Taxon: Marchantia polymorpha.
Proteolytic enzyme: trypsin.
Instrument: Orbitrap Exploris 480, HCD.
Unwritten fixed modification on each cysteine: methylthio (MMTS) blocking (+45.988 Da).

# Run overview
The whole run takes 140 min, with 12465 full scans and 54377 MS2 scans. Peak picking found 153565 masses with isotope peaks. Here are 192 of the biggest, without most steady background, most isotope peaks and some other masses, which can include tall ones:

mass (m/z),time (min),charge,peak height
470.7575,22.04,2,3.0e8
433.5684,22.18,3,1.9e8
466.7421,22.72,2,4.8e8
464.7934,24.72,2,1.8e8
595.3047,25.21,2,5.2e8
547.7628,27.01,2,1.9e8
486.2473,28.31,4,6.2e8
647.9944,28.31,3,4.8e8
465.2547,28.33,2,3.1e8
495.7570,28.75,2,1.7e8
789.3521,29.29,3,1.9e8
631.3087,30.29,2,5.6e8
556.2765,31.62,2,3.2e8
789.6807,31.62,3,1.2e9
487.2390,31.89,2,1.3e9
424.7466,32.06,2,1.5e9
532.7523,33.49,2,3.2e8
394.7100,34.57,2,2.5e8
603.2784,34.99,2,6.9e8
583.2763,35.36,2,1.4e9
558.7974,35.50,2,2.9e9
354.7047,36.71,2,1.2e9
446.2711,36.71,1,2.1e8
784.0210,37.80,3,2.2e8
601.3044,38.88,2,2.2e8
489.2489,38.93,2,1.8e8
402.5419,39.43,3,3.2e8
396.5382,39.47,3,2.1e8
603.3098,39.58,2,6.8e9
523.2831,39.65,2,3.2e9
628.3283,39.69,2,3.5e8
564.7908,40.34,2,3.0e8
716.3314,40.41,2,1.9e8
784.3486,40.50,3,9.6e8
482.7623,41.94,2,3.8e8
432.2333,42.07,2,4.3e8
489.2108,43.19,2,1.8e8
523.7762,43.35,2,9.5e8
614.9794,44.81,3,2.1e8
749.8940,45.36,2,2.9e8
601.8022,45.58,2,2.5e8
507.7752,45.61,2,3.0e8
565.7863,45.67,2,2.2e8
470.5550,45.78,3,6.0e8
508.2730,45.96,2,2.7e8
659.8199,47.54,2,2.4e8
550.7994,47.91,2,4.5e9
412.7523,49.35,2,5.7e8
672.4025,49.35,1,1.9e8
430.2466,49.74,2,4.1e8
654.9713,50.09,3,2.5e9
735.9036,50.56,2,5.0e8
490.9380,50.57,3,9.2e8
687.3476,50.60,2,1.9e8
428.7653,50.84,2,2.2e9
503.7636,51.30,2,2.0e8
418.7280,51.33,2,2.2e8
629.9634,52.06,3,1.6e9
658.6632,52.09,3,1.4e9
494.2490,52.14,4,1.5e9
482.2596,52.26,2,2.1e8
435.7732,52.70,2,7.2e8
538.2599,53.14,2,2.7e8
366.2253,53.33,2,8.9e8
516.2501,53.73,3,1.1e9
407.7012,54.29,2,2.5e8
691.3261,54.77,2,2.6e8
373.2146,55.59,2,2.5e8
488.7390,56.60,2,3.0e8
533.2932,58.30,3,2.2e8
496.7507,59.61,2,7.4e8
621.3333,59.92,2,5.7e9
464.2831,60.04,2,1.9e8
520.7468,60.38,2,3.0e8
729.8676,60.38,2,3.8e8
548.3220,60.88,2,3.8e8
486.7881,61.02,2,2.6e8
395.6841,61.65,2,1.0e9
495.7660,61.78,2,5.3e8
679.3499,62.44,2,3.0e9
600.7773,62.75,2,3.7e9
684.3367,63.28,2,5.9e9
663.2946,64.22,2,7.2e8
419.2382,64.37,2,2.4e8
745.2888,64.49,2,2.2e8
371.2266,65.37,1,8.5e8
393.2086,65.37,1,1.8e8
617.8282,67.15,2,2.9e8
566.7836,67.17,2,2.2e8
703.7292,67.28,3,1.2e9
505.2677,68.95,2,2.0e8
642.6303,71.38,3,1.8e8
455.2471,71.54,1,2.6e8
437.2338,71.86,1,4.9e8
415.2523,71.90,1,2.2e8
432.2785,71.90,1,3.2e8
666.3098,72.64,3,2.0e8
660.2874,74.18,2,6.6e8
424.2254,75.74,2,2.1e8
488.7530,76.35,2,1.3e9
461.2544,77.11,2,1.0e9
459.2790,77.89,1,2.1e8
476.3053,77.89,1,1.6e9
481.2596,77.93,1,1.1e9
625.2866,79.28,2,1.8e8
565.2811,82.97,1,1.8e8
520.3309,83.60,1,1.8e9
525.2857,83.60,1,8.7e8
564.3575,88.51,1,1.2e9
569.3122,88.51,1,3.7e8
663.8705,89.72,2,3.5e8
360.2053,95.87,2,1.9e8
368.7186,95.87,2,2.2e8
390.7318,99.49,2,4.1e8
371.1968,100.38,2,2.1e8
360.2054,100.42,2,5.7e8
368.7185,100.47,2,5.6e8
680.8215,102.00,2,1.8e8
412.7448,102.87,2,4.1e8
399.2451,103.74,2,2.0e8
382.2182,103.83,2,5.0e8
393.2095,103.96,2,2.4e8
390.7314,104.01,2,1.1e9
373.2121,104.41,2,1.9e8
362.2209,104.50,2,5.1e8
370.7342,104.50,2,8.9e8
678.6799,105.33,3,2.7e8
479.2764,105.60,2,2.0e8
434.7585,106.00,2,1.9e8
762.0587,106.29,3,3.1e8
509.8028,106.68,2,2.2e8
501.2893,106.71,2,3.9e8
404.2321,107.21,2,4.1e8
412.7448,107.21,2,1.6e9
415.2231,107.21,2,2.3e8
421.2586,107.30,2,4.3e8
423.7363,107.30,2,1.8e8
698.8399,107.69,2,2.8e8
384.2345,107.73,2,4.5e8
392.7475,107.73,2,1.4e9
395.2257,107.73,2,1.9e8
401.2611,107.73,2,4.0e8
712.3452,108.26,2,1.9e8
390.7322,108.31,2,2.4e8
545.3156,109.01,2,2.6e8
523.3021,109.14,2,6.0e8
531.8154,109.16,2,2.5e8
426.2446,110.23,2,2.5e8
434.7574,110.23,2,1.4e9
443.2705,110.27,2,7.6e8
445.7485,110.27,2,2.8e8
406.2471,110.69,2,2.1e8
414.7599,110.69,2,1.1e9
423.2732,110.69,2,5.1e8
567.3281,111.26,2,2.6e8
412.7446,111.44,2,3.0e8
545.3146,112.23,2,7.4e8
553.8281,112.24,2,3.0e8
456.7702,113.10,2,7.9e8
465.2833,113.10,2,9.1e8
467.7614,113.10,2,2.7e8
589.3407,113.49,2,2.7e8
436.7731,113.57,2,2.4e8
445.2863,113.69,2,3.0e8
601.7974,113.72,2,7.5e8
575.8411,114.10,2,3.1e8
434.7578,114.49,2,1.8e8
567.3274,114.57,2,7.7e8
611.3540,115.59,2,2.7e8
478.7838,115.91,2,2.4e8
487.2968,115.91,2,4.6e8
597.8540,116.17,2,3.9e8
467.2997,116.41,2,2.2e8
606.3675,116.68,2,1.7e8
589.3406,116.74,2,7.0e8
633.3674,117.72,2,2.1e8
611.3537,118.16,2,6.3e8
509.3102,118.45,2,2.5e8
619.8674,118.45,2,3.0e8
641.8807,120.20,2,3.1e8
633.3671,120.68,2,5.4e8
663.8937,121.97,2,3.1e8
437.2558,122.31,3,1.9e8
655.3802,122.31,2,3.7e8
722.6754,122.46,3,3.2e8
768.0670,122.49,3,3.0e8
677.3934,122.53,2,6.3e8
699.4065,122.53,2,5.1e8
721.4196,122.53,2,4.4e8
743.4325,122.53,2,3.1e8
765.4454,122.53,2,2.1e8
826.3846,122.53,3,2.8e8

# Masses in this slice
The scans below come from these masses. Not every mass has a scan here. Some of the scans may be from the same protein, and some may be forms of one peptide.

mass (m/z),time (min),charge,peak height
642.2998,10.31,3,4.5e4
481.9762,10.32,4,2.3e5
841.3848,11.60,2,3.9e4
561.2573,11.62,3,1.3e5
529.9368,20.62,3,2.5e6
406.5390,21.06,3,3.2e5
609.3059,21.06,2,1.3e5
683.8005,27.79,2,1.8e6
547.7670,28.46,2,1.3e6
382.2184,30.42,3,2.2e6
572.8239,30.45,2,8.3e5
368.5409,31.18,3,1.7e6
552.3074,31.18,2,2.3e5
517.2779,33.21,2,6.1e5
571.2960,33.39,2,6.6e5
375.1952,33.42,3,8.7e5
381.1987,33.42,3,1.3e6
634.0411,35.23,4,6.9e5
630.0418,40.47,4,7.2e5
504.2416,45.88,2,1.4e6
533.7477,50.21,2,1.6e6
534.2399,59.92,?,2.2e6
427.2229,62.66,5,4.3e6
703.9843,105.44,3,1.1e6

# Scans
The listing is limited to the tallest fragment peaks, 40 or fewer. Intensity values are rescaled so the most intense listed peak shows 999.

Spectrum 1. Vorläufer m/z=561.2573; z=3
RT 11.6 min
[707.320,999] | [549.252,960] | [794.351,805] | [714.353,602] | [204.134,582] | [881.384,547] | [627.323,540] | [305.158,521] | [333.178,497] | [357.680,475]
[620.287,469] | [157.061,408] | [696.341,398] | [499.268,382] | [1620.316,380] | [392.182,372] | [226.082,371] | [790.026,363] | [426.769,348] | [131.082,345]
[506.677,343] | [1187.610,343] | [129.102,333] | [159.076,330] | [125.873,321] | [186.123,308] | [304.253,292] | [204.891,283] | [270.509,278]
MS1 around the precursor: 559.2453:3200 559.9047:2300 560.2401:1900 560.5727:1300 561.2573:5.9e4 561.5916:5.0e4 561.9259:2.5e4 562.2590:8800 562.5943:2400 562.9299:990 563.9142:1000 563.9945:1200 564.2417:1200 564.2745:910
Proposed peptide: ASRPSQSSSSSASEEGK [confident]
From: TPX2 C-terminal domain-containing protein (AXG93_517s1340, A0A176VI50)
Interpreted peaks: 204.134 [y2+] | 333.178 [y3+] | 549.252 [y5+] | 620.287 [y6+] | 707.320 [y7+] | 794.351 [y8+] | 881.384 [y9+] | 159.076 [b2+] | 499.268 [b5+] | 627.323 [b6+] | 714.353 [b7+] | 357.680 [b7++] | 129.102 [y1-H2O+] | 186.123 [y2-H2O+] | 305.158 [b6-H2O++] | 696.341 [b7-H2O+] | 131.082 [a2+]

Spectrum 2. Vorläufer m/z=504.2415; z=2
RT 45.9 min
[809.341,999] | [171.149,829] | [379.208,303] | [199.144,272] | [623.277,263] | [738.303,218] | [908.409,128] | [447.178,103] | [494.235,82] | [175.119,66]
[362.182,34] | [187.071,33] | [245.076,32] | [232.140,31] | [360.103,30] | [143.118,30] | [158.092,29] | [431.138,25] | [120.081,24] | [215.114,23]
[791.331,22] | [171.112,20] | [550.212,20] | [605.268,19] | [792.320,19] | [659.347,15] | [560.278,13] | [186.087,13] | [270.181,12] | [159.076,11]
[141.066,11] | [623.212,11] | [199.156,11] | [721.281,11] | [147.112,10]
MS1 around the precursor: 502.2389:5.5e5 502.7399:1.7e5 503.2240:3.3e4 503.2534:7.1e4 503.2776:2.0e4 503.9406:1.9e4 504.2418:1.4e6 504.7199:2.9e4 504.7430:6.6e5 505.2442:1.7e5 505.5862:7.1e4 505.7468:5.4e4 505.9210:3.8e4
Proposed peptide: VVADEDFGR [confident]
From: Uncharacterized protein (AXG93_1504s1120, A0A176VPR8)
Interpreted peaks: 175.119 [y1+] | 232.140 [y2+] | 379.208 [y3+] | 494.235 [y4+] | 623.277 [y5+] | 738.303 [y6+] | 809.341 [y7+] | 908.409 [y8+] | 199.144 [b2+] | 270.181 [b3+] | 158.092 [y1-NH3+] | 215.114 [y2-NH3+] | 362.182 [y3-NH3+] | 605.268 [y5-H2O+] | 721.281 [y6-NH3+] | 791.331 [y7-H2O+] | 792.320 [y7-NH3+] | 171.149 [a2+] | 143.118 [VA-CO internal] | 159.076 [AD-CO internal] | 171.112 [VA internal] | 187.071 [AD internal] | 245.076 [DE internal] | 360.103 [DED internal] | 431.138 [ADED internal] | 120.081 [imm(F)]

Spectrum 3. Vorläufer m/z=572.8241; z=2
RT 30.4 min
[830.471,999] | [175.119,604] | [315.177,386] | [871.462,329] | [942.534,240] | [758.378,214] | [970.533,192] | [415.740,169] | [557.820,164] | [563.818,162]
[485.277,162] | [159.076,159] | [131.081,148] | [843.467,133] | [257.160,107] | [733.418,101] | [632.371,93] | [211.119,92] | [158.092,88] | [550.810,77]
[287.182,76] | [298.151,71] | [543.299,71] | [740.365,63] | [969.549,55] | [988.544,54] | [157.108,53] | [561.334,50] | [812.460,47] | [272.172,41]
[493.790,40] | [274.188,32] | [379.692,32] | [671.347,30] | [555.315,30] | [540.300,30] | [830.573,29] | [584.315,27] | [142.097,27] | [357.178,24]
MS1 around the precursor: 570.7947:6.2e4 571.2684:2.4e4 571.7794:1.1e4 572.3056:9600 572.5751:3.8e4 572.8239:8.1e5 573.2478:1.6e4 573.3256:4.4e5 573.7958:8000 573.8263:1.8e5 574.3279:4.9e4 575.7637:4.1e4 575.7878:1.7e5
Proposed peptide: SARPTASSLVR [confident]
From: DUF4005 domain-containing protein (AXG93_1062s1190, A0A176W4N4)
Interpreted peaks: 175.119 [y1+] | 274.188 [y2+] | 561.334 [y5+] | 632.371 [y6+] | 733.418 [y7+] | 830.471 [y8+] | 415.740 [y8++] | 493.790 [y9++] | 159.076 [b2+] | 315.177 [b3+] | 584.315 [b6+] | 671.347 [b7+] | 758.378 [b8+] | 379.692 [b8++] | 871.462 [b9+] | 970.533 [b10+] | 157.108 [y1-H2O+] | 158.092 [y1-NH3+] | 257.160 [y2-NH3+] | 812.460 [y8-H2O+] | 969.549 [y9-NH3+] | 485.277 [y9-NH3++] | 298.151 [b3-NH3+] | 740.365 [b8-H2O+] | 131.081 [a2+] | 287.182 [a3+] | 843.467 [a9+] | 942.534 [a10+] | 563.818 [parent-H2O++] | 357.178 [PTAS internal]

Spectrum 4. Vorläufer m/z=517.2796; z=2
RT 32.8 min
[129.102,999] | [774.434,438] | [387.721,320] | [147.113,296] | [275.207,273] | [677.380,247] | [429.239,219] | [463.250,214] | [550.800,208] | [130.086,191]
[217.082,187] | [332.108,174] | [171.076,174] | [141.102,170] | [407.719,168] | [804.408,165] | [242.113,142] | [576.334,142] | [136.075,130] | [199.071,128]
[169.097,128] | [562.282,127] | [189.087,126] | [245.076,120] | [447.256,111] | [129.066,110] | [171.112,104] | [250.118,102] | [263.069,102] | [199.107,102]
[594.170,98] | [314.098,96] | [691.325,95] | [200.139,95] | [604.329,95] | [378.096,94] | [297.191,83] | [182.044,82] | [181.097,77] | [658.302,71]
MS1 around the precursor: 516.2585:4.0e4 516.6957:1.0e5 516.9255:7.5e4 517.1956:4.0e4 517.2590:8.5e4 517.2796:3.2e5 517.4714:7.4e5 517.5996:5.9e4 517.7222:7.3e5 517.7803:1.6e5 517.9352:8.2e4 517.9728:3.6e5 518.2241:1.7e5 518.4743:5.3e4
Proposed peptide: ASTPTLSSAAK [fairly confident]
From: TPX2 C-terminal domain-containing protein (AXG93_517s1340, A0A176VI50)
Interpreted peaks: 147.113 [y1+] | 463.250 [y5+] | 576.334 [y6+] | 677.380 [y7+] | 774.434 [y8+] | 387.721 [y8++] | 129.102 [y1-H2O+] | 130.086 [y1-NH3+] | 200.139 [y2-H2O+] | 429.239 [y9-H2O++] | 242.113 [b3-H2O+]

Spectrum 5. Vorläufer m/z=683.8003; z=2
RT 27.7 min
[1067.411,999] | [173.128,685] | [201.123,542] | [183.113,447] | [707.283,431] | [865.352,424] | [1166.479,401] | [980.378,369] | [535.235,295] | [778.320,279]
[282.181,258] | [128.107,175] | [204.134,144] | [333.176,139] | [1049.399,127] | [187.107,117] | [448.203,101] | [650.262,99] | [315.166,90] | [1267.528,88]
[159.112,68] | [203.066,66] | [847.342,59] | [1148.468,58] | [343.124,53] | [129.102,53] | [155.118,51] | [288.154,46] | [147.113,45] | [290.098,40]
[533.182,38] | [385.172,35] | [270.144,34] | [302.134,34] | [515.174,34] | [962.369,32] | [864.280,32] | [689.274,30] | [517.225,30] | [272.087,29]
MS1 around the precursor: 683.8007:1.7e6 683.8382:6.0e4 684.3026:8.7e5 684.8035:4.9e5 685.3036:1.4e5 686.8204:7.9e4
Proposed peptide: VTVSDSAGDSDEGK [confident]
From: TPX2 C-terminal domain-containing protein (AXG93_517s1340, A0A176VI50)
Interpreted peaks: 147.113 [y1+] | 204.134 [y2+] | 333.176 [y3+] | 448.203 [y4+] | 535.235 [y5+] | 650.262 [y6+] | 707.283 [y7+] | 778.320 [y8+] | 865.352 [y9+] | 980.378 [y10+] | 1067.411 [y11+] | 1166.479 [y12+] | 1267.528 [y13+] | 201.123 [b2+] | 129.102 [y1-H2O+] | 187.107 [y2-NH3+] | 315.166 [y3-H2O+] | 517.225 [y5-H2O+] | 689.274 [y7-H2O+] | 847.342 [y9-H2O+] | 962.369 [y10-H2O+] | 1049.399 [y11-H2O+] | 1148.468 [y12-H2O+] | 183.113 [b2-H2O+] | 282.181 [b3-H2O+] | 173.128 [a2+] | 203.066 [SD internal] | 270.144 [TVS-H2O internal] | 272.087 [SDS-H2O internal] | 288.154 [TVS internal] | 290.098 [SDS internal] | 302.134 [VSD internal]

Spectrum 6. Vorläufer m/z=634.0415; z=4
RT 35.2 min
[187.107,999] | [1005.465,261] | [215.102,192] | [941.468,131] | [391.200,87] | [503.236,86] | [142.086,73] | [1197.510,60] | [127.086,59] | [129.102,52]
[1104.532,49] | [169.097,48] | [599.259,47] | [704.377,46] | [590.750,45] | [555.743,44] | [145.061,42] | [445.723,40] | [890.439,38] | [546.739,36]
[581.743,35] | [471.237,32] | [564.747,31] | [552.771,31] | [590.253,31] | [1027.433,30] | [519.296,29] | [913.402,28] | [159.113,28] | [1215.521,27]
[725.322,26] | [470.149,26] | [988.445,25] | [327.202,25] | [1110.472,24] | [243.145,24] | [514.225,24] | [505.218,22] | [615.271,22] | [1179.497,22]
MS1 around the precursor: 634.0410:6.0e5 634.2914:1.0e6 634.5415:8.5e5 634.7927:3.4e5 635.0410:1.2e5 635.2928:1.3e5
Proposed peptide: DVSGSELNHSTNTSVN(+0.98)GEANKPM(+15.99)K [fairly confident]
From: DUF4005 domain-containing protein (AXG93_1062s1190, A0A176W4N4)
Interpreted peaks: 391.200 [y3+] | 519.296 [y4+] | 704.377 [y6+] | 890.439 [y8+] | 445.723 [y8++] | 1005.465 [y9+] | 503.236 [y9++] | 1104.532 [y10+] | 552.771 [y10++] | 215.102 [b2+] | 129.102 [y1-H2O+] | 327.202 [y3-CH4SO+] | 941.468 [y9-CH4SO+] | 988.445 [y9-NH3+] | 471.237 [y9-CH4SO++] | 505.218 [b10-NH3++] | 1110.472 [b11-NH3+] | 555.743 [b11-NH3++] | 187.107 [a2+] | 145.061 [SG internal] | 243.145 [NK internal]

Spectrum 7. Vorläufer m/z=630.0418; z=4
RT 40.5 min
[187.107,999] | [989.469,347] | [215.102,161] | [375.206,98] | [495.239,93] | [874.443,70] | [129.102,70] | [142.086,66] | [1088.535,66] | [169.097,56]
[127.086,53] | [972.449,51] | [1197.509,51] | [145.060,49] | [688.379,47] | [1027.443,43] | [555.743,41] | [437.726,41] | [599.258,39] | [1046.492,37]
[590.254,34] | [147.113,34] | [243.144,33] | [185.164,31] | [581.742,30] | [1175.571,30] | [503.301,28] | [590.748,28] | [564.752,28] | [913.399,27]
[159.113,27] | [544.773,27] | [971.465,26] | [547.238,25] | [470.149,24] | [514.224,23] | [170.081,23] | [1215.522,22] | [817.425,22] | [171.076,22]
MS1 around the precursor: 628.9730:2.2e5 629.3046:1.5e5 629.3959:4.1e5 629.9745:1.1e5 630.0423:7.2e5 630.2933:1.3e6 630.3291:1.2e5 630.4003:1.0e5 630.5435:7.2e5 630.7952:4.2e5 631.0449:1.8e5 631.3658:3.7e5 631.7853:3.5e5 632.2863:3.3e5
Compared with scan 6, this peptide measures about 16.00 Da lighter. Recurring here: that scan's b2+. Shifted by that mass, divided by the ion's charge: that scan's y3+ to 375.206, y4+ to 503.301, y6+ to 688.379, y8+ to 874.443, y8++ to 437.726.
Proposed peptide: DVSGSELNHSTNTSVN(+0.98)GEANKPMK [fairly confident]
From: DUF4005 domain-containing protein (AXG93_1062s1190, A0A176W4N4)
Interpreted peaks: 147.113 [y1+] | 375.206 [y3+] | 503.301 [y4+] | 688.379 [y6+] | 817.425 [y7+] | 874.443 [y8+] | 437.726 [y8++] | 989.469 [y9+] | 495.239 [y9++] | 1088.535 [y10+] | 544.773 [y10++] | 1175.571 [y11+] | 215.102 [b2+] | 129.102 [y1-H2O+] | 971.465 [y9-H2O+] | 972.449 [y9-NH3+] | 555.743 [b11-NH3++] | 187.107 [a2+] | 145.060 [SG internal] | 243.144 [NK internal]

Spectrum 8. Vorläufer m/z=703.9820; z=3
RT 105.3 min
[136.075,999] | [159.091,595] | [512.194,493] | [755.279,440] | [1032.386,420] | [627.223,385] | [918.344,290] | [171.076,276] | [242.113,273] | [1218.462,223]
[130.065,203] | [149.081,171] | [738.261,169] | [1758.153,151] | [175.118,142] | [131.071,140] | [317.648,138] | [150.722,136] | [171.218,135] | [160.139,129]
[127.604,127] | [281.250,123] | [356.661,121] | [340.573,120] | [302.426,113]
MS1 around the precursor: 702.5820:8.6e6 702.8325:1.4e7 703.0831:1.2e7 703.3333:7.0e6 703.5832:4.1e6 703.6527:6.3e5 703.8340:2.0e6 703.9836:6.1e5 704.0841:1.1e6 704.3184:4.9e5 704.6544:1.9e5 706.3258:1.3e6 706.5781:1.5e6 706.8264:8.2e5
Proposed peptide: no confident match

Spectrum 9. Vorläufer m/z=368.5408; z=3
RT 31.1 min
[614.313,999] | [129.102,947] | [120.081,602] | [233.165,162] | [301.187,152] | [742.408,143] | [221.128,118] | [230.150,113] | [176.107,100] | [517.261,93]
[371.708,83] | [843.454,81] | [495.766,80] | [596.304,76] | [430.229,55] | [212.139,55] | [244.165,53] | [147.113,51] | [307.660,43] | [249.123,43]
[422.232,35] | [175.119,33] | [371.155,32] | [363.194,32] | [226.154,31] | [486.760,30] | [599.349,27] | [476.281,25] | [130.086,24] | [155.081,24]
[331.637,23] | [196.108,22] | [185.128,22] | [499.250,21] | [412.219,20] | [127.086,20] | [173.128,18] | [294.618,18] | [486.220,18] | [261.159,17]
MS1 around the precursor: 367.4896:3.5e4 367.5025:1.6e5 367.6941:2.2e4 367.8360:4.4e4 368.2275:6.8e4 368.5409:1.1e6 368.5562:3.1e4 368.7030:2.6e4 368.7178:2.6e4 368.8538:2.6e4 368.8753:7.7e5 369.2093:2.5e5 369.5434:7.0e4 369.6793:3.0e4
Proposed peptide: LFTKPSEGPK [confident]
From: TPX2 C-terminal domain-containing protein (AXG93_517s1340, A0A176VI50)
Interpreted peaks: 147.113 [y1+] | 244.165 [y2+] | 301.187 [y3+] | 430.229 [y4+] | 517.261 [y5+] | 614.313 [y6+] | 307.660 [y6++] | 742.408 [y7+] | 371.708 [y7++] | 843.454 [y8+] | 422.232 [y8++] | 495.766 [y9++] | 261.159 [b2+] | 129.102 [y1-H2O+] | 130.086 [y1-NH3+] | 226.154 [y2-H2O+] | 412.219 [y4-H2O+] | 499.250 [y5-H2O+] | 596.304 [y6-H2O+] | 363.194 [y7-NH3++] | 486.760 [y9-H2O++] | 233.165 [a2+] | 127.086 [GP-CO internal] | 155.081 [GP internal] | 212.139 [TK-H2O internal] | 221.128 [FT-CO internal] | 230.150 [TK internal] | 249.123 [FT internal] | 371.155 [PSEG internal] | 120.081 [imm(F)]

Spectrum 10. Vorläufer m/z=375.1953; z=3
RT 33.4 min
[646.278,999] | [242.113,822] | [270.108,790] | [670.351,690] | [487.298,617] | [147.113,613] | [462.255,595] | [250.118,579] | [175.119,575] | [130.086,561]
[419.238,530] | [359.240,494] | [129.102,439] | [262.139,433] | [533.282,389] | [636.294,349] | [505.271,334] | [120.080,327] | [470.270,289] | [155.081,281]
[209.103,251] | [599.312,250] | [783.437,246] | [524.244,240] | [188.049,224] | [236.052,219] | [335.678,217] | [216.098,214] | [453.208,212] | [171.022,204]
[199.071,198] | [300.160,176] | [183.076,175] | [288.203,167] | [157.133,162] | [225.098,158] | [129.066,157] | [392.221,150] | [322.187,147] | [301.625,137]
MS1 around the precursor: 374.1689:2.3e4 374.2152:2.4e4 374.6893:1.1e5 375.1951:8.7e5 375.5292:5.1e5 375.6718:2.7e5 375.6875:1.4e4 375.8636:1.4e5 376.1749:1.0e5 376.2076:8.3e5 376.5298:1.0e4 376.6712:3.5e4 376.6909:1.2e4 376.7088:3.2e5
Proposed peptide: ADT(-18.01)AIAHSLDK [tentative]; else AD(-18.01)TAIAHSLDK [doubtful]
The peaks do not settle the modification site.
From: Uncharacterized protein (AXG93_1504s1120, A0A176VPR8)
Interpreted peaks for the leading candidate: 147.113 [y1+] | 262.139 [y2+] | 462.255 [y4+] | 599.312 [y5+] | 300.160 [y5++] | 670.351 [y6+] | 335.678 [y6++] | 783.437 [y7+] | 392.221 [y7++] | 270.108 [b3+] | 129.102 [y1-H2O+] | 130.086 [y1-NH3+] | 242.113 [a3+] | 322.187 [IAH internal] | 453.208 [HSLD internal]

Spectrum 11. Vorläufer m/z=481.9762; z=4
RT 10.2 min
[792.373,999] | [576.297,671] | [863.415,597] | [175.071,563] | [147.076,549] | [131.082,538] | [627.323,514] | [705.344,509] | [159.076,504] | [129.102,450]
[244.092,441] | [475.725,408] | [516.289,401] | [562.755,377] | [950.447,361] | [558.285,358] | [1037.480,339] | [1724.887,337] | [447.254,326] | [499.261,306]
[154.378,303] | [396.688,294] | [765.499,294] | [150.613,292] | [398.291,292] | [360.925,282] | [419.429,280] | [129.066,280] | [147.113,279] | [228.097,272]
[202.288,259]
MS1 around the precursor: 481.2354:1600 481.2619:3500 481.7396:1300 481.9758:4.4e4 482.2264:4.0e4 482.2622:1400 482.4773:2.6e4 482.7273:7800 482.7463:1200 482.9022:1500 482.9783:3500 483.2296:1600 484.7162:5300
Compared with scan 1, the neutral mass is about 243.13 Da heavier. The peaks in common include that scan's b2+, b5+ and b6+. Moved by the same mass: that scan's y2+ to 447.254 (y4+ here), y3+ to 576.297 (y5+ here), y5+ to 792.373 (y7+ here), y6+ to 863.415 (y8+ here), y7+ to 950.447 (y9+ here).
Proposed peptide: ASRPSQSSSSSASEEGKDK [confident]
From: TPX2 C-terminal domain-containing protein (AXG93_517s1340, A0A176VI50)
Interpreted peaks: 147.113 [y1+] | 447.254 [y4+] | 576.297 [y5+] | 705.344 [y6+] | 792.373 [y7+] | 396.688 [y7++] | 863.415 [y8+] | 950.447 [y9+] | 475.725 [y9++] | 1037.480 [y10+] | 562.755 [y11++] | 159.076 [b2+] | 499.261 [b5+] | 627.323 [b6+] | 129.102 [y1-H2O+] | 558.285 [y5-H2O+] | 131.082 [a2+] | 147.076 [SS-CO internal] | 175.071 [SS internal]

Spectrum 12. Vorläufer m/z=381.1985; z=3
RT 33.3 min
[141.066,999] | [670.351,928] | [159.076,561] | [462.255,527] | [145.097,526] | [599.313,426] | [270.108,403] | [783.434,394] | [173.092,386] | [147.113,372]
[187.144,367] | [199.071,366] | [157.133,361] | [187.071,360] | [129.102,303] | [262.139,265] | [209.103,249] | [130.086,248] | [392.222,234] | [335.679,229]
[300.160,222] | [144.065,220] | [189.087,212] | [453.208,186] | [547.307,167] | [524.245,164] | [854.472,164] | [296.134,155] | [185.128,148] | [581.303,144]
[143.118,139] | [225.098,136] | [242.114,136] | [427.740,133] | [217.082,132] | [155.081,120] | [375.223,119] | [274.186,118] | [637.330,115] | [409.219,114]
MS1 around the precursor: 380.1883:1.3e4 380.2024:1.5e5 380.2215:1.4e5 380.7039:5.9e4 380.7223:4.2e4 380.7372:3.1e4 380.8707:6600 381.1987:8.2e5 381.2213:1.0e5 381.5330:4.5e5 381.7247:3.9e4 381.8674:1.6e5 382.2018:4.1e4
Proposed peptide: ADTAIAHSLDK [confident]
From: Uncharacterized protein (AXG93_1504s1120, A0A176VPR8)
Interpreted peaks: 147.113 [y1+] | 262.139 [y2+] | 375.223 [y3+] | 462.255 [y4+] | 599.313 [y5+] | 300.160 [y5++] | 670.351 [y6+] | 335.679 [y6++] | 783.434 [y7+] | 392.222 [y7++] | 854.472 [y8+] | 427.740 [y8++] | 187.071 [b2+] | 129.102 [y1-H2O+] | 130.086 [y1-NH3+] | 581.303 [y5-H2O+] | 270.108 [b3-H2O+] | 159.076 [a2+] | 145.097 [TA-CO internal] | 155.081 [TA-H2O internal] | 157.133 [AI-CO internal] | 173.092 [TA internal] | 185.128 [AI internal] | 189.087 [DT-CO internal] | 199.071 [DT-H2O internal] | 209.103 [AH internal] | 217.082 [DT internal] | 225.098 [HS internal] | 296.134 [AHS internal] | 409.219 [IAHS internal] | 453.208 [HSLD internal]

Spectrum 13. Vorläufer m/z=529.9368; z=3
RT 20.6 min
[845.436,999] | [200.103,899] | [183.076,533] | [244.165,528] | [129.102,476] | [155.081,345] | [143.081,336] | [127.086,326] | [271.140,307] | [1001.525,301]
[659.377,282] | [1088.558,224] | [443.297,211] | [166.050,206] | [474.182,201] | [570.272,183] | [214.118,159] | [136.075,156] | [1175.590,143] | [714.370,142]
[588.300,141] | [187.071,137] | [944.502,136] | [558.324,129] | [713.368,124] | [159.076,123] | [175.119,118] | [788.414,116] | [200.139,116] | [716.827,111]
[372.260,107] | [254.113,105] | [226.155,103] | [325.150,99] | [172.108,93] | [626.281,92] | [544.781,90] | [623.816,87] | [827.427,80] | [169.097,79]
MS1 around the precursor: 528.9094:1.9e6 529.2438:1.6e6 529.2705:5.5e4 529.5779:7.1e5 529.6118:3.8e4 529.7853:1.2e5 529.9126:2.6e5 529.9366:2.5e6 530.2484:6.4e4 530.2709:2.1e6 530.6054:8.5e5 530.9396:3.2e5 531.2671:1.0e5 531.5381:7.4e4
Proposed peptide: AQAAASSGVGETDAKPK [confident]
From: TPX2 C-terminal domain-containing protein (AXG93_517s1340, A0A176VI50)
Interpreted peaks: 244.165 [y2+] | 372.260 [y3+] | 443.297 [y4+] | 558.324 [y5+] | 659.377 [y6+] | 788.414 [y7+] | 845.436 [y8+] | 944.502 [y9+] | 1001.525 [y10+] | 1088.558 [y11+] | 544.781 [y11++] | 1175.590 [y12+] | 588.300 [y12++] | 623.816 [y13++] | 200.103 [b2+] | 271.140 [b3+] | 129.102 [y1-H2O+] | 226.155 [y2-H2O+] | 827.427 [y8-H2O+] | 183.076 [b2-NH3+] | 254.113 [b3-NH3+] | 325.150 [b4-NH3+] | 172.108 [a2+] | 143.081 [AA internal] | 159.076 [AS internal] | 187.071 [GE internal] | 200.139 [AK internal] | 214.118 [AAA internal]

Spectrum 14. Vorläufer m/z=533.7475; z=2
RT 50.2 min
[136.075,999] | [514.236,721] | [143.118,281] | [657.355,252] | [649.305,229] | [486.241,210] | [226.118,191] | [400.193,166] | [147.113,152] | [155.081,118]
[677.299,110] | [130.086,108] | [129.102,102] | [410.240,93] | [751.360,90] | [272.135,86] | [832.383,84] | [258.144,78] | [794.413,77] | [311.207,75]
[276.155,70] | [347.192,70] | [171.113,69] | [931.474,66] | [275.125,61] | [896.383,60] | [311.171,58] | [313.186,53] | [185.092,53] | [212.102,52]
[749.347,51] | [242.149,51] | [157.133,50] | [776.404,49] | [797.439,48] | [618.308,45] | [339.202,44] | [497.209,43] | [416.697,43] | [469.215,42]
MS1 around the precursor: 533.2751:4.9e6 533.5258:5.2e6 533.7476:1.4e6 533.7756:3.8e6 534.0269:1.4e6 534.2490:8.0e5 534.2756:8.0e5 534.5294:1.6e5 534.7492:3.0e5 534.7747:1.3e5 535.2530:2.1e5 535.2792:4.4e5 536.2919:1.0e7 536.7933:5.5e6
Proposed peptide: GIM(+15.99)MDNIEK [fairly confident]; else GIMM(+15.99)DNIEK [doubtful]
The peaks do not settle the modification site.
From: Uncharacterized protein (AXG93_1504s1120, A0A176VPR8)
Interpreted peaks for the leading candidate: 147.113 [y1+] | 276.155 [y2+] | 618.308 [y5+] | 749.347 [y6+] | 896.383 [y7+] | 171.113 [b2+] | 129.102 [y1-H2O+] | 130.086 [y1-NH3+] | 258.144 [y2-H2O+] | 832.383 [y7-CH4SO+] | 143.118 [a2+]
Further peaks fit a co-eluting peptide: RDQNYPGAIAIHHPNVAEK/4 at m/z 533.27, with 272.135 [b2+] | 347.192 [y3+] | 400.193 [b3+] | 514.236 [b4+] | 657.355 [y6+] | 677.299 [b5+] | 794.413 [y7+] | 931.474 [y8+]

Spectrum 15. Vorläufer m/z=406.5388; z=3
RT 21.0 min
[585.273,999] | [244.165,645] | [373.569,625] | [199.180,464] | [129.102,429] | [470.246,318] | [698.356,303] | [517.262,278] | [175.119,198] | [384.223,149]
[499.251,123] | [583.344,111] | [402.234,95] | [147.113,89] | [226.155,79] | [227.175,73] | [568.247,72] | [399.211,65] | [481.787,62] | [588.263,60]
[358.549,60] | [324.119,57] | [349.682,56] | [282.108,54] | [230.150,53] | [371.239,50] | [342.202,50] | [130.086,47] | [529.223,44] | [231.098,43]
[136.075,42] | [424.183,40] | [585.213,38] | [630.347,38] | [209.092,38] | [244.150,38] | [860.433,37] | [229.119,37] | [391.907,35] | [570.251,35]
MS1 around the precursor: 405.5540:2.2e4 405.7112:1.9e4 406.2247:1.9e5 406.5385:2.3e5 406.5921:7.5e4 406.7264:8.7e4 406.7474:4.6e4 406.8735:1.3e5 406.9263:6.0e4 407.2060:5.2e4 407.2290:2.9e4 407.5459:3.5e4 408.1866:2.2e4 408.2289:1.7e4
Proposed peptide: NDKTEIDGTPK [confident]
From: TPX2 C-terminal domain-containing protein (AXG93_517s1340, A0A176VI50)
Interpreted peaks: 147.113 [y1+] | 244.165 [y2+] | 402.234 [y4+] | 517.262 [y5+] | 630.347 [y6+] | 860.433 [y8+] | 588.263 [b5+] | 129.102 [y1-H2O+] | 130.086 [y1-NH3+] | 226.155 [y2-H2O+] | 384.223 [y4-H2O+] | 499.251 [y5-H2O+] | 570.251 [b5-H2O+]
Further peaks fit a co-eluting peptide: LLDASHR/2 at m/z 406.22, with 175.119 [y1+] | 227.175 [b2+] | 342.202 [b3+] | 399.211 [y3+] | 470.246 [y4+] | 585.273 [y5+] | 698.356 [y6+]

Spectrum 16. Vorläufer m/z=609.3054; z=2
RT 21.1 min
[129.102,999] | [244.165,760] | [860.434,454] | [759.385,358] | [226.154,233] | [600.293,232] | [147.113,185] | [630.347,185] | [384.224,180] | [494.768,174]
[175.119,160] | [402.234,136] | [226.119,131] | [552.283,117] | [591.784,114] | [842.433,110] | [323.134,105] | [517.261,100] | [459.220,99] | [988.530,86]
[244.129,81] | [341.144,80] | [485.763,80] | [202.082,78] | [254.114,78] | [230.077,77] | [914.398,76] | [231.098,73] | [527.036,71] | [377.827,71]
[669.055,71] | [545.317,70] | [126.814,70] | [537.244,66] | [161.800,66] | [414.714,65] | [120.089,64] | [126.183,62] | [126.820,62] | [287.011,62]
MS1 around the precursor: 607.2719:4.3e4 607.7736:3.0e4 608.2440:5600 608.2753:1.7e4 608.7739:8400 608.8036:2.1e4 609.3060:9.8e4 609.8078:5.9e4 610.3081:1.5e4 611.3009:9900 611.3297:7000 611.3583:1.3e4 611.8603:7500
The same neutral mass as scan 15, at another charge and at about the same time. Shared peaks include that scan's y1+, y2+, y4+, y5+, y6+ and y8+.
Proposed peptide: NDKTEIDGTPK [confident]
From: TPX2 C-terminal domain-containing protein (AXG93_517s1340, A0A176VI50)
Interpreted peaks: 147.113 [y1+] | 244.165 [y2+] | 402.234 [y4+] | 517.261 [y5+] | 630.347 [y6+] | 759.385 [y7+] | 860.434 [y8+] | 988.530 [y9+] | 494.768 [y9++] | 552.283 [y10++] | 230.077 [b2+] | 459.220 [b4+] | 129.102 [y1-H2O+] | 226.154 [y2-H2O+] | 384.224 [y4-H2O+] | 842.433 [y8-H2O+] | 485.763 [y9-H2O++] | 341.144 [b3-NH3+] | 202.082 [a2+] | 600.293 [parent-H2O++] | 231.098 [TE internal] | 244.129 [DK internal]

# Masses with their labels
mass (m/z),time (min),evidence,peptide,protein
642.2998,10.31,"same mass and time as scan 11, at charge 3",ASRPSQSSSSSASEEGKDK,TPX2 C-terminal domain-containing protein (A0A176VI50)
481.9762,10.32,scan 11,ASRPSQSSSSSASEEGKDK,TPX2 C-terminal domain-containing protein (A0A176VI50)
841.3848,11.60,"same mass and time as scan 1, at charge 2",ASRPSQSSSSSASEEGK,TPX2 C-terminal domain-containing protein (A0A176VI50)
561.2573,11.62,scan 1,ASRPSQSSSSSASEEGK,TPX2 C-terminal domain-containing protein (A0A176VI50)
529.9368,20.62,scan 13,AQAAASSGVGETDAKPK,TPX2 C-terminal domain-containing protein (A0A176VI50)
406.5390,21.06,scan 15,NDKTEIDGTPK,TPX2 C-terminal domain-containing protein (A0A176VI50)
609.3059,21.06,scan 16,NDKTEIDGTPK,TPX2 C-terminal domain-containing protein (A0A176VI50)
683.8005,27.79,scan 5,VTVSDSAGDSDEGK,TPX2 C-terminal domain-containing protein (A0A176VI50)
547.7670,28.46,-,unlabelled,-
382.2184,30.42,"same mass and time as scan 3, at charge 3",SARPTASSLVR,DUF4005 domain-containing protein (A0A176W4N4)
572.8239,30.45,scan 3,SARPTASSLVR,DUF4005 domain-containing protein (A0A176W4N4)
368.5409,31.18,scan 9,LFTKPSEGPK,TPX2 C-terminal domain-containing protein (A0A176VI50)
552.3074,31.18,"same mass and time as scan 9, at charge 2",LFTKPSEGPK,TPX2 C-terminal domain-containing protein (A0A176VI50)
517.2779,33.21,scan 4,ASTPTLSSAAK,TPX2 C-terminal domain-containing protein (A0A176VI50)
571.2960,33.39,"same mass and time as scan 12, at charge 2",ADTAIAHSLDK,Uncharacterized protein (A0A176VPR8)
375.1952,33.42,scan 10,ADT(-18.01)AIAHSLDK (site uncertain),Uncharacterized protein (A0A176VPR8)
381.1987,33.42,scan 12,ADTAIAHSLDK,Uncharacterized protein (A0A176VPR8)
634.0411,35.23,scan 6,DVSGSELNHSTNTSVN(+0.98)GEANKPM(+15.99)K,DUF4005 domain-containing protein (A0A176W4N4)
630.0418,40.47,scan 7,DVSGSELNHSTNTSVN(+0.98)GEANKPMK,DUF4005 domain-containing protein (A0A176W4N4)
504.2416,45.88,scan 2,VVADEDFGR,Uncharacterized protein (A0A176VPR8)
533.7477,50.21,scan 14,GIM(+15.99)MDNIEK (site uncertain),Uncharacterized protein (A0A176VPR8)
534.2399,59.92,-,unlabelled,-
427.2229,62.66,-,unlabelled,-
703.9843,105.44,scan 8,unlabelled,-

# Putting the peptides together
- Scans 1, 4, 5, 9, 11, 13, 15 and 16: 7 peptides of TPX2 C-terminal domain-containing protein (AXG93_517s1340, A0A176VI50). These scans cover residues 191-201, 281-290, 495-511, 515-528, 571-589 and 600-610 of its 636 residues.
- Scans 2, 10, 12 and 14: 3 peptides of Uncharacterized protein (AXG93_1504s1120, A0A176VPR8). These scans cover residues 200-208, 231-241 and 292-300 of its 369 residues.
- Scans 3, 6 and 7: 2 peptides of DUF4005 domain-containing protein (AXG93_1062s1190, A0A176W4N4). These scans cover residues 649-659 and 683-706 of its 901 residues.